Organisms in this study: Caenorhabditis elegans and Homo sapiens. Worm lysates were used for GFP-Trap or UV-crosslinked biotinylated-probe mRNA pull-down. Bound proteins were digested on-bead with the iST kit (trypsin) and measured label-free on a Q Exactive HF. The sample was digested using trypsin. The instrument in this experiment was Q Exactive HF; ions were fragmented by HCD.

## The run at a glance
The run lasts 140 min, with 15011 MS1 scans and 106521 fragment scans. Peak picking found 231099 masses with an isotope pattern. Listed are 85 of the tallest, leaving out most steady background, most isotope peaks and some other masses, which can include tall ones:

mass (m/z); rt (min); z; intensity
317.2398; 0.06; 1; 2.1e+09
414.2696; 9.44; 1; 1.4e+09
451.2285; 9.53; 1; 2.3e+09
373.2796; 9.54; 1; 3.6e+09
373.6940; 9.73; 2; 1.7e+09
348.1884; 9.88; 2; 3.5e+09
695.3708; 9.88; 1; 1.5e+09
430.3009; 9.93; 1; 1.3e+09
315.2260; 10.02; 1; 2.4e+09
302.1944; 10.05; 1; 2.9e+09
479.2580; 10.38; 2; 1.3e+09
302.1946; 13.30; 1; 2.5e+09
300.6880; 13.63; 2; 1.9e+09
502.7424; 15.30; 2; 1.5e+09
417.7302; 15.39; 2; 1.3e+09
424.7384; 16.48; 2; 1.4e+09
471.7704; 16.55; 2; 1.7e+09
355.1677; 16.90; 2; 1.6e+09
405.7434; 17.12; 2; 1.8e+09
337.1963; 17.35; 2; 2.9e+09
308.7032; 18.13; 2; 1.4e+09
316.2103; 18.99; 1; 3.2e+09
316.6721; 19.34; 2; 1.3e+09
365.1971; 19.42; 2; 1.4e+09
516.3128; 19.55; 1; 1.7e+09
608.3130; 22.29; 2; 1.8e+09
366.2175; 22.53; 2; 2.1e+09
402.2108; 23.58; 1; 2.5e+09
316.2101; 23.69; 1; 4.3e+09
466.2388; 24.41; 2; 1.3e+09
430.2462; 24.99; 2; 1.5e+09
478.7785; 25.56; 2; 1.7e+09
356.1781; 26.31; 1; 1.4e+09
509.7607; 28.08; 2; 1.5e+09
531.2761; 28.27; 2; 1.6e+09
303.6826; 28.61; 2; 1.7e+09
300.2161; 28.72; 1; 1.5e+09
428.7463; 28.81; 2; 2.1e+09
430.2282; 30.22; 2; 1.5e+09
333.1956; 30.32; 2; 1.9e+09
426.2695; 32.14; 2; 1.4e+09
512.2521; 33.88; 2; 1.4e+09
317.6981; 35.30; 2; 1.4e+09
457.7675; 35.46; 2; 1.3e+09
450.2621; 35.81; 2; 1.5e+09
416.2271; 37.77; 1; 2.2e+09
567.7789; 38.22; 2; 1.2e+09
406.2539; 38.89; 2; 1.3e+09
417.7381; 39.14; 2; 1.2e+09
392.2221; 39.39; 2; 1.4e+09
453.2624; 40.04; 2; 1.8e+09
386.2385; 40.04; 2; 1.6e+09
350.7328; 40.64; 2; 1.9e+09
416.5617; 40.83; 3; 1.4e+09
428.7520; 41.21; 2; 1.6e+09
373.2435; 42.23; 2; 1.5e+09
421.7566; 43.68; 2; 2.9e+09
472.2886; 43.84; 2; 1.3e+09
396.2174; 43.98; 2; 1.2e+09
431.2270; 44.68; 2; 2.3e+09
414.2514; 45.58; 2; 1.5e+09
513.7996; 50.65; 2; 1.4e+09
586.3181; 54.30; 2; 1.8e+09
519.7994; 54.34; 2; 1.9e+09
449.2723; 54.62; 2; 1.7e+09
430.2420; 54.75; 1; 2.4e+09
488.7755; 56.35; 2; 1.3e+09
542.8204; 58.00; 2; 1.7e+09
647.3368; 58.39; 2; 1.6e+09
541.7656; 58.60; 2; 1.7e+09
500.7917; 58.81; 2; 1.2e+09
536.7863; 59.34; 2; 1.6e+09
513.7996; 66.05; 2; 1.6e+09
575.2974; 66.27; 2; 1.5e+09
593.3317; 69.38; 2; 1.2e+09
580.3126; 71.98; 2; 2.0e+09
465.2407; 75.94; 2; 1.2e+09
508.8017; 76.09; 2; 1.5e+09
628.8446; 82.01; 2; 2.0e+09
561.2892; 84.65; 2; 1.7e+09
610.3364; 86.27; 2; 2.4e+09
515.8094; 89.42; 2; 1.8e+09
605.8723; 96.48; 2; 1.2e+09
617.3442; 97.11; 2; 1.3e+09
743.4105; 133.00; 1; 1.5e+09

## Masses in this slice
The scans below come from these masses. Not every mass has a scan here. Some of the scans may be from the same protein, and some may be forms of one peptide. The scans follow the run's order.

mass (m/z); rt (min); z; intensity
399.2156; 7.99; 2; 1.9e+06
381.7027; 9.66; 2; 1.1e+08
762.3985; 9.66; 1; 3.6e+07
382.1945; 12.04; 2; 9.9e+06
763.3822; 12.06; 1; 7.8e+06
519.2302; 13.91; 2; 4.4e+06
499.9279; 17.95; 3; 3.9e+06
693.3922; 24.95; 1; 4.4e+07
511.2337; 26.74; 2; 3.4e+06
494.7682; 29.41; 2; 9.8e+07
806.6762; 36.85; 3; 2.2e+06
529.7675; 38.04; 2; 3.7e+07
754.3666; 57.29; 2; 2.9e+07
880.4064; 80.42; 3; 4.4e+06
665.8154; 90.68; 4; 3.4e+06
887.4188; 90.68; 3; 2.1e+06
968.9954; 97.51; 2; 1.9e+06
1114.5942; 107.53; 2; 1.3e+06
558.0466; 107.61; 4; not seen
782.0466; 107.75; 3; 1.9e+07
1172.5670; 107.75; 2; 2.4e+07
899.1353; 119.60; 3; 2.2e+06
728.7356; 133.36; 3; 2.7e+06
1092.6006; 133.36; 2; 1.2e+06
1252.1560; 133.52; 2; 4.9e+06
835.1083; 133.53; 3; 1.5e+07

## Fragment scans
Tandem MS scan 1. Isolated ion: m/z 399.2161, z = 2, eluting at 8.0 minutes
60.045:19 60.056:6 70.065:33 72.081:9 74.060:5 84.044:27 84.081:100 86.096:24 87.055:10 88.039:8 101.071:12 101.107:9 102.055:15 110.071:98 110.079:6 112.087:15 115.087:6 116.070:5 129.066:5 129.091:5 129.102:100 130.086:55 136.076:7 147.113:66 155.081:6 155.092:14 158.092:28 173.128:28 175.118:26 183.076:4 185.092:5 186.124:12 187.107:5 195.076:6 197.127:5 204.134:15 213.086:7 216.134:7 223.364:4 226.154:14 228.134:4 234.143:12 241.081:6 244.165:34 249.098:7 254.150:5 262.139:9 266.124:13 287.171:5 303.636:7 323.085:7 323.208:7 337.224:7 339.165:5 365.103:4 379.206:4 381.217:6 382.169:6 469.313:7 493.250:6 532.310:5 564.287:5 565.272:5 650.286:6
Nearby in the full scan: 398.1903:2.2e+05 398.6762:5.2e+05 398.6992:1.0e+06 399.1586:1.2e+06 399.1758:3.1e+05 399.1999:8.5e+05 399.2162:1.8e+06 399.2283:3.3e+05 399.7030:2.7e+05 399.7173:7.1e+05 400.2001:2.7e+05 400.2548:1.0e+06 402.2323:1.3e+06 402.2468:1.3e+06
Candidate sequences:
- HQLNASK - high
Annotation: 60.045: Imm-S; 84.044: Imm-Q-17; 84.081: Imm-K-17; 86.096: Imm-L/I; 87.055: Imm-N; 101.071: Imm-Q; 101.107: Imm-K; 110.071: Imm-H; 129.102: y1-18; 130.086: y1-17; 147.113: y1; 216.134: y2-18; 234.143: y2; 249.098: b2-17; 266.124: b2; 287.171: y3-18; 379.206: b3; 493.250: b4; 532.310: y5; 564.287: b5

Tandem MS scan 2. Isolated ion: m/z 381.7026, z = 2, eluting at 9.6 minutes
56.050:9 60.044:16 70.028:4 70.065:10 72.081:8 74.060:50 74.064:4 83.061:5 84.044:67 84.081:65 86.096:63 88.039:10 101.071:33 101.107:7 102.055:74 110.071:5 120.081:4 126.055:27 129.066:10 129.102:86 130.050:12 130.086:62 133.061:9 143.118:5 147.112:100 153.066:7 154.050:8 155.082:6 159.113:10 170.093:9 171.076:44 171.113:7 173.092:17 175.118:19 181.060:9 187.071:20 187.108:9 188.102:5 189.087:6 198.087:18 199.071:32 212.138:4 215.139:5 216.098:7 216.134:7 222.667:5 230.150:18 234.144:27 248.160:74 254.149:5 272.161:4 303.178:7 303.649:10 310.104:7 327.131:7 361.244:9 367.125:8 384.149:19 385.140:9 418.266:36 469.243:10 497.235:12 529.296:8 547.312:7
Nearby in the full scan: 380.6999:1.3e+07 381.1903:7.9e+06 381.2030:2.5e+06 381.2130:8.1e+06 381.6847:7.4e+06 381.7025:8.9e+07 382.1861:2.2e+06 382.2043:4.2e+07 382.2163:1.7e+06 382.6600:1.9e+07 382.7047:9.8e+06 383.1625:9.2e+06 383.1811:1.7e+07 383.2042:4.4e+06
Candidate sequences:
- QSEGLTK - high
Annotation: 60.044: Imm-S; 74.060: Imm-T; 84.044: Imm-E-18; 84.081: Imm-K-17; 86.096: Imm-L/I; 101.071: a1; 101.107: Imm-K; 102.055: Imm-E; 129.102: y1-18; 130.086: y1-17; 143.118: int GL-28; 147.112: y1; 171.113: int GL; 187.071: int EG; 188.102: a2; 198.087: b2-18; 199.071: b2-17; 215.139: int LT; 216.098: b2; 230.150: y2-18; 248.160: y2; 254.149: int GLT-18; 272.161: int GLT; 327.131: b3-18; 361.244: y3; 384.149: b4-18; 385.140: b4-17; 418.266: y4; 497.235: b5-18; 529.296: y5-18; 547.312: y5

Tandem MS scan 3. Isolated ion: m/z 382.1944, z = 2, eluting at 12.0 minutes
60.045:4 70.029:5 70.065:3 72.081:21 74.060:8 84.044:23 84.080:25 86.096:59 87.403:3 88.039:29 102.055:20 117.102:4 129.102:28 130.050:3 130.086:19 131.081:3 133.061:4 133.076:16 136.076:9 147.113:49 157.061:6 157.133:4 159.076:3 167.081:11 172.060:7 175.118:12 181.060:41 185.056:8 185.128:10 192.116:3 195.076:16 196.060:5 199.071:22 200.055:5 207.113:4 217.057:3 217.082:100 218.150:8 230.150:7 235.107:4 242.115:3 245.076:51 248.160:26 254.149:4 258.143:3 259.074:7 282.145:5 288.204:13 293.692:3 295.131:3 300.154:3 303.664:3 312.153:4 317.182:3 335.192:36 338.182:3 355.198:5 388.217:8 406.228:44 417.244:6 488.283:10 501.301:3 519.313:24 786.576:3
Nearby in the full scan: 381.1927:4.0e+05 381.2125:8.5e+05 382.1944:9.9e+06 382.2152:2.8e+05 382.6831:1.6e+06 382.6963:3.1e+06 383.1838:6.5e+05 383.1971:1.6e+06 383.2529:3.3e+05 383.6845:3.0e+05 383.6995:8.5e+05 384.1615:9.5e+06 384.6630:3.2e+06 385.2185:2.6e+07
Candidate sequences:
- DELASTK - high
Annotation: 60.045: Imm-S; 74.060: Imm-T; 84.044: Imm-E-18; 84.080: Imm-K-17; 86.096: Imm-L/I; 88.039: a1; 102.055: Imm-E; 129.102: y1-18; 130.086: y1-17; 131.081: int AS-28; 147.113: y1; 157.133: int LA-28; 159.076: int AS; 185.128: int LA; 217.082: a2; 230.150: y2-18; 245.076: b2; 248.160: y2; 317.182: y3-18; 335.192: y3; 388.217: y4-18; 406.228: y4; 501.301: y5-18; 519.313: y5

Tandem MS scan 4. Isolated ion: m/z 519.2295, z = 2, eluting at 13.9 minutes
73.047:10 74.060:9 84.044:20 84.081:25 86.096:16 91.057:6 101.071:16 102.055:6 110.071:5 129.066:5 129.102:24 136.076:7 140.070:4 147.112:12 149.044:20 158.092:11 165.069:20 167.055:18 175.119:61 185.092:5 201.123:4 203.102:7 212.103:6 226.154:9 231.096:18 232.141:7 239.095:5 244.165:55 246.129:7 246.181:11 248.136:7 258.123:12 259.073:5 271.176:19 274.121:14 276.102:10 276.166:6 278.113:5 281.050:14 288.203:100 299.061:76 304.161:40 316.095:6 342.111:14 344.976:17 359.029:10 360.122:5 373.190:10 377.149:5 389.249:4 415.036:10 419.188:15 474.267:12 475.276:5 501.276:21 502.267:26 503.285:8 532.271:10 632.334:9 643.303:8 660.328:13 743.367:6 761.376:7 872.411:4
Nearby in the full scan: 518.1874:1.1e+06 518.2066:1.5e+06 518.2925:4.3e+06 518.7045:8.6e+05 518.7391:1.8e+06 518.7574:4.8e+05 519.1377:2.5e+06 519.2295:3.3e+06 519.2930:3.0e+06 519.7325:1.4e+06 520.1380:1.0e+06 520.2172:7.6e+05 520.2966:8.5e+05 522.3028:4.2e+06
Candidate sequences:
- ETM[Oxidation]QIDER - high
Annotation: 74.060: Imm-T; 84.044: Imm-E-18; 86.096: Imm-L/I; 101.071: Imm-Q; 102.055: a1; 158.092: y1-17; 175.119: y1; 203.102: a2; 231.096: b2; 258.123: y4-17^2; 304.161: y2; 360.122: b3-18; 377.149: int TM[Oxidation]Q; 419.188: y3; 532.271: y4; 643.303: y5-17; 660.328: y5; 743.367: y6-64

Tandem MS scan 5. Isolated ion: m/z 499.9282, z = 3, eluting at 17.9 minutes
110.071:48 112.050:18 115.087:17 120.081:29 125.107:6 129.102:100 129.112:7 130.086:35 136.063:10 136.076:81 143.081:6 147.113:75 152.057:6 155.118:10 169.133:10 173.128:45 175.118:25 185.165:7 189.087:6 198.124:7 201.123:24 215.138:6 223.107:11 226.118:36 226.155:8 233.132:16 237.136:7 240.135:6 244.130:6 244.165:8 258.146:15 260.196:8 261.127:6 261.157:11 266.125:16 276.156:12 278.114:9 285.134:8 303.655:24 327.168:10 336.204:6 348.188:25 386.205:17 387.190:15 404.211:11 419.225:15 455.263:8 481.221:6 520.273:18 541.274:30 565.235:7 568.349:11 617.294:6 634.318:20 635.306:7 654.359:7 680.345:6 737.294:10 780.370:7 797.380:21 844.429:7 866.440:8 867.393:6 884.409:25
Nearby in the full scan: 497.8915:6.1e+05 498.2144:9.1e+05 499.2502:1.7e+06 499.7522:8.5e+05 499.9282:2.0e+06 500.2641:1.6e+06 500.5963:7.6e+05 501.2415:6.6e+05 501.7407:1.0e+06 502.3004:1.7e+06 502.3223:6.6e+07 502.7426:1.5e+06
Candidate sequences:
- KPQTLM[Oxidation]ELHQEK - high
Annotation: 110.071: Imm-H; 129.102: y1-18; 130.086: y1-17; 147.113: y1; 226.155: b2; 258.146: y2-18; 276.156: y2; 327.168: int PQT; 336.204: b3-18; 386.205: y3-18; 387.190: y3-17; 404.211: y3; 455.263: b4; 541.274: y4; 568.349: b5; 654.359: y5; 844.429: b7; 866.440: y7-64

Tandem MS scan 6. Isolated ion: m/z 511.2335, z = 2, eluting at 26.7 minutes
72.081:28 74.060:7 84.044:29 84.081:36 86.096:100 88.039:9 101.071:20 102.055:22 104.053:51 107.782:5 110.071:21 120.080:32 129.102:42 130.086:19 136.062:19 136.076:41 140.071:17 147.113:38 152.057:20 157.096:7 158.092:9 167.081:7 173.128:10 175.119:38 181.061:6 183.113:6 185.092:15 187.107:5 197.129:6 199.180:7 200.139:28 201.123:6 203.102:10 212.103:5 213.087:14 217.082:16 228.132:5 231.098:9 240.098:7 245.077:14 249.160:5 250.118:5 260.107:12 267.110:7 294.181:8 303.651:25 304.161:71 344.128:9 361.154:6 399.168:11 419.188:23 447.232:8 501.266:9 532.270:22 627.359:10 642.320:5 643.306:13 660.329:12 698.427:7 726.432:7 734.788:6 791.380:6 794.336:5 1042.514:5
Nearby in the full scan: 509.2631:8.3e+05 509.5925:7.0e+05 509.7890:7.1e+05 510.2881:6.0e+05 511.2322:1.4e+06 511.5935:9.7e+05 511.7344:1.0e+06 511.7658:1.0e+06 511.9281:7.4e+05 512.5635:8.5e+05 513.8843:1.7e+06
Against scan 4, this peptide measures about 15.99 Da lighter. Recurring here: scan 4's b2, y1, y2, y3, y4 and y5.
Candidate sequences:
- ETMQIDER - high
Annotation: 74.060: Imm-T; 84.044: Imm-E-18; 86.096: Imm-L/I; 88.039: Imm-D; 101.071: Imm-Q; 102.055: a1; 104.053: Imm-M; 158.092: y1-17; 175.119: y1; 203.102: a2; 213.087: b2-18; 231.098: b2; 304.161: y2; 344.128: b3-18; 361.154: int TMQ; 419.188: y3; 532.270: y4; 642.320: y5-18; 643.306: y5-17; 660.329: y5; 791.380: y6

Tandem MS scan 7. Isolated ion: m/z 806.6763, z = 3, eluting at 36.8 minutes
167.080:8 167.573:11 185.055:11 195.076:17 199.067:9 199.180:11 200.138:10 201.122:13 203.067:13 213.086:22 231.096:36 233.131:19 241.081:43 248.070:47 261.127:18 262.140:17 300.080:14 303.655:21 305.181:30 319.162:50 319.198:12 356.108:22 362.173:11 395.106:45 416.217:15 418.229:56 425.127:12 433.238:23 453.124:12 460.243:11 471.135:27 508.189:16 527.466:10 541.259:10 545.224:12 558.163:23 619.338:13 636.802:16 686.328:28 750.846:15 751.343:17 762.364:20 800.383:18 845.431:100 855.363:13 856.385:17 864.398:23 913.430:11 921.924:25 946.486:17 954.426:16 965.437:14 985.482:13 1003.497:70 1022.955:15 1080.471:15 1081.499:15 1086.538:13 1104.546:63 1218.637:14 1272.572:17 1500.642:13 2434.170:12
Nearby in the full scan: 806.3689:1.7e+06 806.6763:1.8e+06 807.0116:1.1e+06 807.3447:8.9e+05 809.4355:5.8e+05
Candidate sequences:
- EEDDSDQVEVPRDQENDVGDK - high
Annotation: 231.096: a2; 241.081: b2-18; 262.140: y2; 319.162: y3; 356.108: b3-18; 418.229: y4; 471.135: b4-18; 558.163: b5-18; 636.802: y11^2; 686.328: y12^2; 750.846: y13^2; 751.343: y13^2+i; 800.383: y14^2; 864.398: y15^2; 921.924: y16^2; 965.437: y17^2; 1022.955: y18^2; 1080.471: y19^2; 1272.572: y11

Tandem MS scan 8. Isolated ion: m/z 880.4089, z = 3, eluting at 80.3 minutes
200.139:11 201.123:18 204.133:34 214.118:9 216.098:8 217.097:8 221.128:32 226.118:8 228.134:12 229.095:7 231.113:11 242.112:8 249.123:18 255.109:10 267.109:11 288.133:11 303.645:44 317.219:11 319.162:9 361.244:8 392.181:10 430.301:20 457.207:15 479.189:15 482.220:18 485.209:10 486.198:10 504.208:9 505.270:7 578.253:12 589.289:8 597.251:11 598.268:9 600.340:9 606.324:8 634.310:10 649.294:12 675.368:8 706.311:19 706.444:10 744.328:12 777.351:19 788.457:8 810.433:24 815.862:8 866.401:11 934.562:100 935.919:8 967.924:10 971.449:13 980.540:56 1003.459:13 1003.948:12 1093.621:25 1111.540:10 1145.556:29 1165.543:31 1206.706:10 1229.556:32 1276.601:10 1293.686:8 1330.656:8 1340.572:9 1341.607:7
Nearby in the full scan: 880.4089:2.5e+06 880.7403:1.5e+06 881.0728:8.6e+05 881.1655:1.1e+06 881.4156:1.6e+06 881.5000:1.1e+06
Candidate sequences:
- FTGTNIAPDEHVQPQLM[Oxidation]FDYDGK - fairly high
Annotation: 204.133: y2; 221.128: a2; 231.113: b2-18; 249.123: b2; 288.133: b3-18; 319.162: y3; 479.189: int PDEH; 482.220: y4; 504.208: b5-17; 578.253: int PDEHV; 597.251: y5; 606.324: a6; 634.310: b6; 706.311: int PDEHVQ; 744.328: y6; 967.924: y16^2; 971.449: y17-64^2; 1003.459: y17^2; 1165.543: b11-18; 1229.556: y10; 1340.572: y11-17

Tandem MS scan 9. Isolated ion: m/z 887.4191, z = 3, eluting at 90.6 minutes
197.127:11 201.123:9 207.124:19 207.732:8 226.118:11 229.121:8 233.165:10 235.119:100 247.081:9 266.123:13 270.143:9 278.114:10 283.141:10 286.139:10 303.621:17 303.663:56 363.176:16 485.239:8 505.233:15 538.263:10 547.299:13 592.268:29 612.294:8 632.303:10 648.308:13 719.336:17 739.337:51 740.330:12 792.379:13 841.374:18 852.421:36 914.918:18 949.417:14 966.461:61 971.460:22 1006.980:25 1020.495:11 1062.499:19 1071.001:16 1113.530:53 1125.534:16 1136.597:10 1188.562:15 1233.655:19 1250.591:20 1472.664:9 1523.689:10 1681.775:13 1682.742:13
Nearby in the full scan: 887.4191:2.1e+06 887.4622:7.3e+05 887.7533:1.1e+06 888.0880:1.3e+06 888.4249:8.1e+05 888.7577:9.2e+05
Candidate sequences:
- GLDPHQALFGTSGEHFNLFSGGSER - high
Annotation: 207.124: int PH-28; 235.119: int PH; 266.123: int HQ; 286.139: b3; 363.176: int PHQ; 505.233: y5; 547.299: int PHQAL; 592.268: y6; 632.303: b13-18^2; 648.308: b6; 719.336: b7; 739.337: y7; 792.379: y22^3; 841.374: y16^2; 852.421: y8; 914.918: y17^2; 966.461: y9; 971.460: y18^2; 1006.980: y19^2; 1062.499: y20-17^2; 1071.001: y20^2; 1113.530: y10; 1250.591: y11; 1523.689: y14; 1681.775: y16

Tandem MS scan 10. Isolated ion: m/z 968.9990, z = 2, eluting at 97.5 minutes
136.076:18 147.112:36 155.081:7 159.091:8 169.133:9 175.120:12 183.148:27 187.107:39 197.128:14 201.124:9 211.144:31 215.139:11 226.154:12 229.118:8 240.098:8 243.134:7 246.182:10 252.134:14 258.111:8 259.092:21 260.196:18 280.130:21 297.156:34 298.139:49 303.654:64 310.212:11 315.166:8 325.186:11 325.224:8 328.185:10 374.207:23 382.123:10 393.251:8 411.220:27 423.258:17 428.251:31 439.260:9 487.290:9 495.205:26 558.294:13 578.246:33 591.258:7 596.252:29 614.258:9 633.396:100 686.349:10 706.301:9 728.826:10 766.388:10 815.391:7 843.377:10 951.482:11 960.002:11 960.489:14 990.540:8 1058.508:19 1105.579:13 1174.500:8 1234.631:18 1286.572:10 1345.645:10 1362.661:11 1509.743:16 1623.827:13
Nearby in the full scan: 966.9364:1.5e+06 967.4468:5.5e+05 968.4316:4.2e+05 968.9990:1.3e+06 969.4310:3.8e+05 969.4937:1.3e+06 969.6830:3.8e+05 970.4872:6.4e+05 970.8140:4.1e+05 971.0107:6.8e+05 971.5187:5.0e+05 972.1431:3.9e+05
Candidate sequences:
- QK[Carboxymethyl]LFQEDDEIPLYLK - medium
Annotation: 136.076: Imm-Y; 147.112: y1; 183.148: int IP-28; 211.144: int IP; 215.139: int EI-28; 243.134: int EI; 260.196: y2; 297.156: b2-18; 298.139: b2-17; 315.166: b2; 374.207: int PLY; 411.220: b3-17; 423.258: y3; 428.251: b3; 487.290: int IPLY; 558.294: b4-17; 596.252: b9^2; 633.396: y5; 686.349: b5-17; 815.391: b6-17; 960.002: precursor-18^2; 960.489: precursor-17^2; 990.540: y8; 1105.579: y9; 1174.500: b9-17; 1234.631: y10; 1286.572: b10-18; 1345.645: y11-17; 1362.661: y11; 1509.743: y12

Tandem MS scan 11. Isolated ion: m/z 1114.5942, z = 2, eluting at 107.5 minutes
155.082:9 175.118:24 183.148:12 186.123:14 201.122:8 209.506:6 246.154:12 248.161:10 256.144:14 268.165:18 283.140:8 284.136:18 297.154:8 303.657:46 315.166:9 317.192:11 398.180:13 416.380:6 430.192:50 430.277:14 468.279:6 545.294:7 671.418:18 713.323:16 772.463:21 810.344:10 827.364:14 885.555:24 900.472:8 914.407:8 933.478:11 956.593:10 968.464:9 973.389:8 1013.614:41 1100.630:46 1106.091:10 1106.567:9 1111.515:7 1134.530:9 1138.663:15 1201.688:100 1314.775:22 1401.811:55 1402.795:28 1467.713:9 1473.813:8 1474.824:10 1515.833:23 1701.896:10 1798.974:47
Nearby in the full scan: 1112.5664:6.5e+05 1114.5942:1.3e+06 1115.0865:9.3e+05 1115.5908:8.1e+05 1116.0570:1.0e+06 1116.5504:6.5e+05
Candidate sequences:
- GKEDPWNSITSGALTGAILAAR - fairly high
Annotation: 175.118: y1; 186.123: b2; 201.122: int SI; 246.154: y2; 256.144: int PW-28; 284.136: int PW; 297.154: b3-18; 315.166: b3; 317.192: y3; 398.180: int PWN; 430.192: b4; 430.277: y4; 671.418: y7; 713.323: b6; 772.463: y8; 810.344: b7-17; 827.364: b7; 885.555: y9; 914.407: b8; 956.593: y10; 1013.614: y11; 1100.630: y12; 1111.515: b10-17; 1201.688: y13; 1314.775: y14; 1401.811: y15; 1515.833: y16; 1701.896: y17; 1798.974: y18

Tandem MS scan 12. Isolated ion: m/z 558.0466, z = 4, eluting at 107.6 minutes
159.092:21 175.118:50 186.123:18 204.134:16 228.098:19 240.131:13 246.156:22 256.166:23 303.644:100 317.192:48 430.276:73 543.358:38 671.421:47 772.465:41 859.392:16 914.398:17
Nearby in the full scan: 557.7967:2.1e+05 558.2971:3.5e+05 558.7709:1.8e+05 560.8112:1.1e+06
Candidate sequences:
- GKEDPWNSITSGALTGAILAAR as its M+1 isotope - fairly high
Annotation: 159.092: Imm-W; 175.118: y1; 186.123: b2; 246.156: y2; 256.166: int LAA; 317.192: y3; 430.276: y4; 543.358: y5; 671.421: y7; 772.465: y8; 914.398: b8

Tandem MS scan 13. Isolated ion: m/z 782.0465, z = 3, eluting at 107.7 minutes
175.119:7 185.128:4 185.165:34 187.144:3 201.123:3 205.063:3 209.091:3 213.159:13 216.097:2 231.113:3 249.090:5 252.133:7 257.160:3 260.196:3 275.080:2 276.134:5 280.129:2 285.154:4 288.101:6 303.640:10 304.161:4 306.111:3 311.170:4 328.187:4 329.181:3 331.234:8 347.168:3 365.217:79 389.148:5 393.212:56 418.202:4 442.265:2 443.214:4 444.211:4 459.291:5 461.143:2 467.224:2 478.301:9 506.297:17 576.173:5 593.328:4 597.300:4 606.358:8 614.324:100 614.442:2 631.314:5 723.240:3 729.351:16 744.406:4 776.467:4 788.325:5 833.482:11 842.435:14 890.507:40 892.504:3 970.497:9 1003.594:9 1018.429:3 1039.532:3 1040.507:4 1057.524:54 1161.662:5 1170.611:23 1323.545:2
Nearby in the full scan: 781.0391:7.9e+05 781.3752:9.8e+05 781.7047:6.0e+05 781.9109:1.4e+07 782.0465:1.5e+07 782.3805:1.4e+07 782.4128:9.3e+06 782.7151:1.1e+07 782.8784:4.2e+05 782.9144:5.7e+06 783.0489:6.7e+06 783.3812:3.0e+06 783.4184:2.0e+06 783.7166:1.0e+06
Candidate sequences:
- IVDDC[Carbamidomethyl]GGAFTM[Oxidation]GTIGGGIFQAIK - high
Annotation: 185.165: a2; 213.159: b2; 260.196: y2; 275.080: int C[Carbamidomethyl]GG; 276.134: int GAF; 285.154: int IGGG; 288.101: int TM[Oxidation]G-18; 306.111: int TM[Oxidation]G; 328.187: b3; 329.181: int GTIG; 331.234: y3; 442.265: y4-17; 443.214: b4; 459.291: y4; 606.358: y5; 776.467: y7; 788.325: b8; 833.482: y8; 890.507: y9; 1003.594: y10; 1018.429: b10-18; 1161.662: y12; 1323.545: b13-18

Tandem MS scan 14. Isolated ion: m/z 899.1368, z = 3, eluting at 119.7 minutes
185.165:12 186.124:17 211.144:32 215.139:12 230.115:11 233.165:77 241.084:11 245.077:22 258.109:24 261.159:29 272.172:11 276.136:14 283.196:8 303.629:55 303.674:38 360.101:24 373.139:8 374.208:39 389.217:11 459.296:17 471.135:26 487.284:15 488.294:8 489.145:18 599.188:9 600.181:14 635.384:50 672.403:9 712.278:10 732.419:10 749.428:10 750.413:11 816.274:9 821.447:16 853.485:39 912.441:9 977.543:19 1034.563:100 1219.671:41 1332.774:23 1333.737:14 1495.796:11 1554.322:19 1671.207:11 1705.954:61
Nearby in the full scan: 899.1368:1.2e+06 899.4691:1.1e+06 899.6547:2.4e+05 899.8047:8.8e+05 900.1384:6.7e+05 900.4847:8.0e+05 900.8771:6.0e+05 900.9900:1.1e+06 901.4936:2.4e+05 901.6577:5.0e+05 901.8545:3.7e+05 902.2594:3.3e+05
Candidate sequences:
- LFQEDDEIPLYLK[Carbamidomethyl]GGVADALLYR - low
Annotation: 211.144: int IP; 230.115: int QE-28; 233.165: a2; 245.077: int ED; 258.109: int QE; 261.159: b2; 276.136: int FQ; 360.101: int EDD; 374.208: int PLY; 389.217: b3; 489.145: int EDDE; 635.384: y5; 672.403: int PLYLK[Carbamidomethyl]; 750.413: y6; 821.447: y7; 853.485: y15^2; 977.543: y9; 1034.563: y10; 1219.671: y11; 1332.774: y12; 1705.954: y15

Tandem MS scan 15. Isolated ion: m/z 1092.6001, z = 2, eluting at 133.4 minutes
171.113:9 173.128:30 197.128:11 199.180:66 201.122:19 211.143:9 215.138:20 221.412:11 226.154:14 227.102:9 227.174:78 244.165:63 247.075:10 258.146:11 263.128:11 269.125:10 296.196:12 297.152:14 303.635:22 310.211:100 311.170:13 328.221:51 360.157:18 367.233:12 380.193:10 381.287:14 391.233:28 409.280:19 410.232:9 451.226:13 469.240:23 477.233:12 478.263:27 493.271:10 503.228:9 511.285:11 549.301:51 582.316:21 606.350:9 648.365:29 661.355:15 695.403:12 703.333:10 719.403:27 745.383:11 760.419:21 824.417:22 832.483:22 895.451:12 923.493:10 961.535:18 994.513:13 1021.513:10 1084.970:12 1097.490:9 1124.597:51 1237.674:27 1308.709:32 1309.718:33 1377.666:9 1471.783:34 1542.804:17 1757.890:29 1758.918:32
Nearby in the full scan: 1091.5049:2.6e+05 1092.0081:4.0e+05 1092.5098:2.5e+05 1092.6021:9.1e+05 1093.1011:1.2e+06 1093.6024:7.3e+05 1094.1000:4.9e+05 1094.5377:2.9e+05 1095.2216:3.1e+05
Candidate sequences:
- ILTVGGTAYAIYELAVASFPK - high
Annotation: 171.113: int AV; 173.128: int TV-28; 197.128: int LT-18; 199.180: a2; 201.122: int TV; 215.138: int LT; 226.154: y2-18; 227.174: b2; 244.165: y2; 310.211: b3-18; 328.221: b3; 391.233: y3; 409.280: b4-18; 477.233: int AIYE; 478.263: y4; 549.301: y5; 648.365: y6; 695.403: b8-18; 719.403: y7; 832.483: y8; 961.535: y9; 1124.597: y10; 1237.674: y11; 1308.709: y12; 1309.718: y12+i; 1471.783: y13; 1542.804: y14; 1757.890: y17

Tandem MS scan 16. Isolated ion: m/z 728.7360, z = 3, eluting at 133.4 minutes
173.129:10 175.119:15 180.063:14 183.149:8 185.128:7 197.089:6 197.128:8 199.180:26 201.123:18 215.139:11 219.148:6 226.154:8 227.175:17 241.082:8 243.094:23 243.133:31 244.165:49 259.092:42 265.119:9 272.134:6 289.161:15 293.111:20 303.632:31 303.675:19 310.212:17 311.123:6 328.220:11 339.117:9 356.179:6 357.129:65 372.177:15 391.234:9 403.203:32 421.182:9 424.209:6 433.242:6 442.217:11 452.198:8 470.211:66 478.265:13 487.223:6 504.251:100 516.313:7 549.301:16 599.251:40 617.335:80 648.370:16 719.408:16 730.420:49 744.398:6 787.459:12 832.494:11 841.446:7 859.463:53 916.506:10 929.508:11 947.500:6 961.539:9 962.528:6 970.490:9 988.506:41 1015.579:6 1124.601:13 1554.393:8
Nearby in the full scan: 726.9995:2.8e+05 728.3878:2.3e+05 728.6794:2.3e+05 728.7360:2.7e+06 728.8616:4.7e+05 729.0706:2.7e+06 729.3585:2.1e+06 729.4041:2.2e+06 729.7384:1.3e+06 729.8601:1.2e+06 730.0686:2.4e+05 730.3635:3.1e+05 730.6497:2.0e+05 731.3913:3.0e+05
The same neutral mass as scan 15, at another charge and at about the same time. The peaks in common include that scan's y3, y4, y5, y6, y7, y8, y9 and y10.
Candidate sequences:
- ILTVGGTAYAIYELAVASFPK - high
Annotation: 199.180: a2; 226.154: y2-18; 227.175: b2; 244.165: y2; 310.212: b3-18; 328.220: b3; 391.234: y3; 478.265: y4; 549.301: y5; 648.370: y6; 719.408: y7; 832.494: y8; 929.508: b10-18; 961.539: y9; 1124.601: y10

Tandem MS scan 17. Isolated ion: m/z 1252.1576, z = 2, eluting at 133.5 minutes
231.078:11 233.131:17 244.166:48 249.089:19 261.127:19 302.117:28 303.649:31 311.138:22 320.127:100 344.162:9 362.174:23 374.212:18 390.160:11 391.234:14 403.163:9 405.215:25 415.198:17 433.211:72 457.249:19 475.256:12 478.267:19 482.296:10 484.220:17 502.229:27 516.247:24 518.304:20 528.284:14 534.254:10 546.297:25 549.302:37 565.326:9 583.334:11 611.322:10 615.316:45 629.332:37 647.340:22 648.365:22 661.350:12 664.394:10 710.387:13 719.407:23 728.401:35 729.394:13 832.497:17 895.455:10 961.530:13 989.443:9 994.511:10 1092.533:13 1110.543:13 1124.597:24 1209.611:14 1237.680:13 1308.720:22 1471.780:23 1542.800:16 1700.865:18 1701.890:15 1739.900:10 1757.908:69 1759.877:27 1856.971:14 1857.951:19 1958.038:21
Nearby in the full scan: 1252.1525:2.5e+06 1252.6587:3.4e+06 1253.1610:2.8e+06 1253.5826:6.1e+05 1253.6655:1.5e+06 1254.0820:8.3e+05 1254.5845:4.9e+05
Against scan 16, the neutral mass is about 319.11 Da heavier. Shared peaks include that scan's y3, y4, y5, y6, y7, y8, y9 and y10. Moved by the same mass: scan 16's b2 to 546.297 (b5 here), b3 to 647.340 (b6 here).
Candidate sequences:
- ATM[Oxidation]ILTVGGTAYAIYELAVASFPK - high
Annotation: 231.078: int TM[Oxidation]-18; 233.131: int M[Oxidation]I-28; 244.166: y2; 249.089: int TM[Oxidation]; 261.127: int M[Oxidation]I; 302.117: b3-18; 320.127: b3; 344.162: int TM[Oxidation]I-18; 362.174: int TM[Oxidation]I; 374.212: y3-17; 391.234: y3; 405.215: a4; 415.198: b4-18; 433.211: b4; 475.256: int TM[Oxidation]IL; 478.267: y4; 482.296: b5-64; 518.304: a5; 528.284: b5-18; 546.297: b5; 549.302: y5; 629.332: b6-18; 647.340: b6; 648.365: y6; 719.407: y7; 728.401: b7-18; 832.497: y8; 961.530: y9; 1124.597: y10; 1237.680: y11; 1308.720: y12; 1471.780: y13; 1542.800: b15; 1739.900: y17-18; 1757.908: y17; 1856.971: y18; 1958.038: y19

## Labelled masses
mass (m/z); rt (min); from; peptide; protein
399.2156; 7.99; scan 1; HQLNASK; GPATCH1
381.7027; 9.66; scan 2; QSEGLTK; BCAP31
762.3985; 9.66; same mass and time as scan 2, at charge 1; QSEGLTK; BCAP31
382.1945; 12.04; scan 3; DELASTK; BCAP31
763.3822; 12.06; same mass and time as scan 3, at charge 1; DELASTK; BCAP31
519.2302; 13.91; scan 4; ETM[Oxidation]QIDER; SLU7
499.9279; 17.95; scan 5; KPQTLM[Oxidation]ELHQEK; SLU7
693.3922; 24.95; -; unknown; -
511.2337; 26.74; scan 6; ETMQIDER; SLU7
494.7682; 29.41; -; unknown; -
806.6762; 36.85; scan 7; EEDDSDQVEVPRDQENDVGDK; GPATCH1
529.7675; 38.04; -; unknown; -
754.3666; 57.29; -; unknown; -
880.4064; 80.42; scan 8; FTGTNIAPDEHVQPQLM[Oxidation]FDYDGK; SLU7
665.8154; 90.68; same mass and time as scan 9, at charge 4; GLDPHQALFGTSGEHFNLFSGGSER; GPATCH1
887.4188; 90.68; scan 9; GLDPHQALFGTSGEHFNLFSGGSER; GPATCH1
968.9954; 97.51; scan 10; QK[Carboxymethyl]LFQEDDEIPLYLK (uncertain); COX7A2, if the peptide is right
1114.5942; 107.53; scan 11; GKEDPWNSITSGALTGAILAAR; TIMM17A
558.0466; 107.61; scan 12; GKEDPWNSITSGALTGAILAAR as its M+1 isotope; TIMM17A
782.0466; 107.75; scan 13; IVDDC[Carbamidomethyl]GGAFTM[Oxidation]GTIGGGIFQAIK; TIMM17A
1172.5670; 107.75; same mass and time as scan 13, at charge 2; IVDDC[Carbamidomethyl]GGAFTM[Oxidation]GTIGGGIFQAIK; TIMM17A
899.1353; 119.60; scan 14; LFQEDDEIPLYLK[Carbamidomethyl]GGVADALLYR (only a guess); COX7A2, if the peptide is right
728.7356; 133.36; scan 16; ILTVGGTAYAIYELAVASFPK; COX7A2
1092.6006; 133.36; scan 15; ILTVGGTAYAIYELAVASFPK; COX7A2
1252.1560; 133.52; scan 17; ATM[Oxidation]ILTVGGTAYAIYELAVASFPK; COX7A2
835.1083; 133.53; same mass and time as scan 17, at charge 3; ATM[Oxidation]ILTVGGTAYAIYELAVASFPK; COX7A2

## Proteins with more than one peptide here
- Scans 1, 7 and 9: 3 peptides of G patch domain-containing protein 1 (GPATCH1, Q9BRR8, Homo sapiens). These scans cover residues 240-264, 411-417 and 574-594 of its 931 residues.
- Scans 2 and 3: 2 peptides of B-cell receptor-associated protein 31 (BCAP31, P51572, Homo sapiens). These scans cover residues 193-199 and 215-221 of its 246 residues.
- Scans 4, 5, 6 and 8: 3 peptides of Pre-mRNA-splicing factor SLU7 (SLU7, O95391, Homo sapiens). These scans cover residues 144-166, 482-493 and 541-548 of its 586 residues.
- Scans 11, 12 and 13: 2 peptides of Mitochondrial import inner membrane translocase subunit Tim17-A (TIMM17A, Q99595, Homo sapiens). These scans cover residues 13-35 and 85-106 of its 171 residues.
- Scans 15, 16 and 17: 2 peptides of Cytochrome c oxidase subunit 7A2, mitochondrial (COX7A2, P14406, Homo sapiens). These scans cover residues 57-80 of its 83 residues. Scans 10 and 14 may belong here too.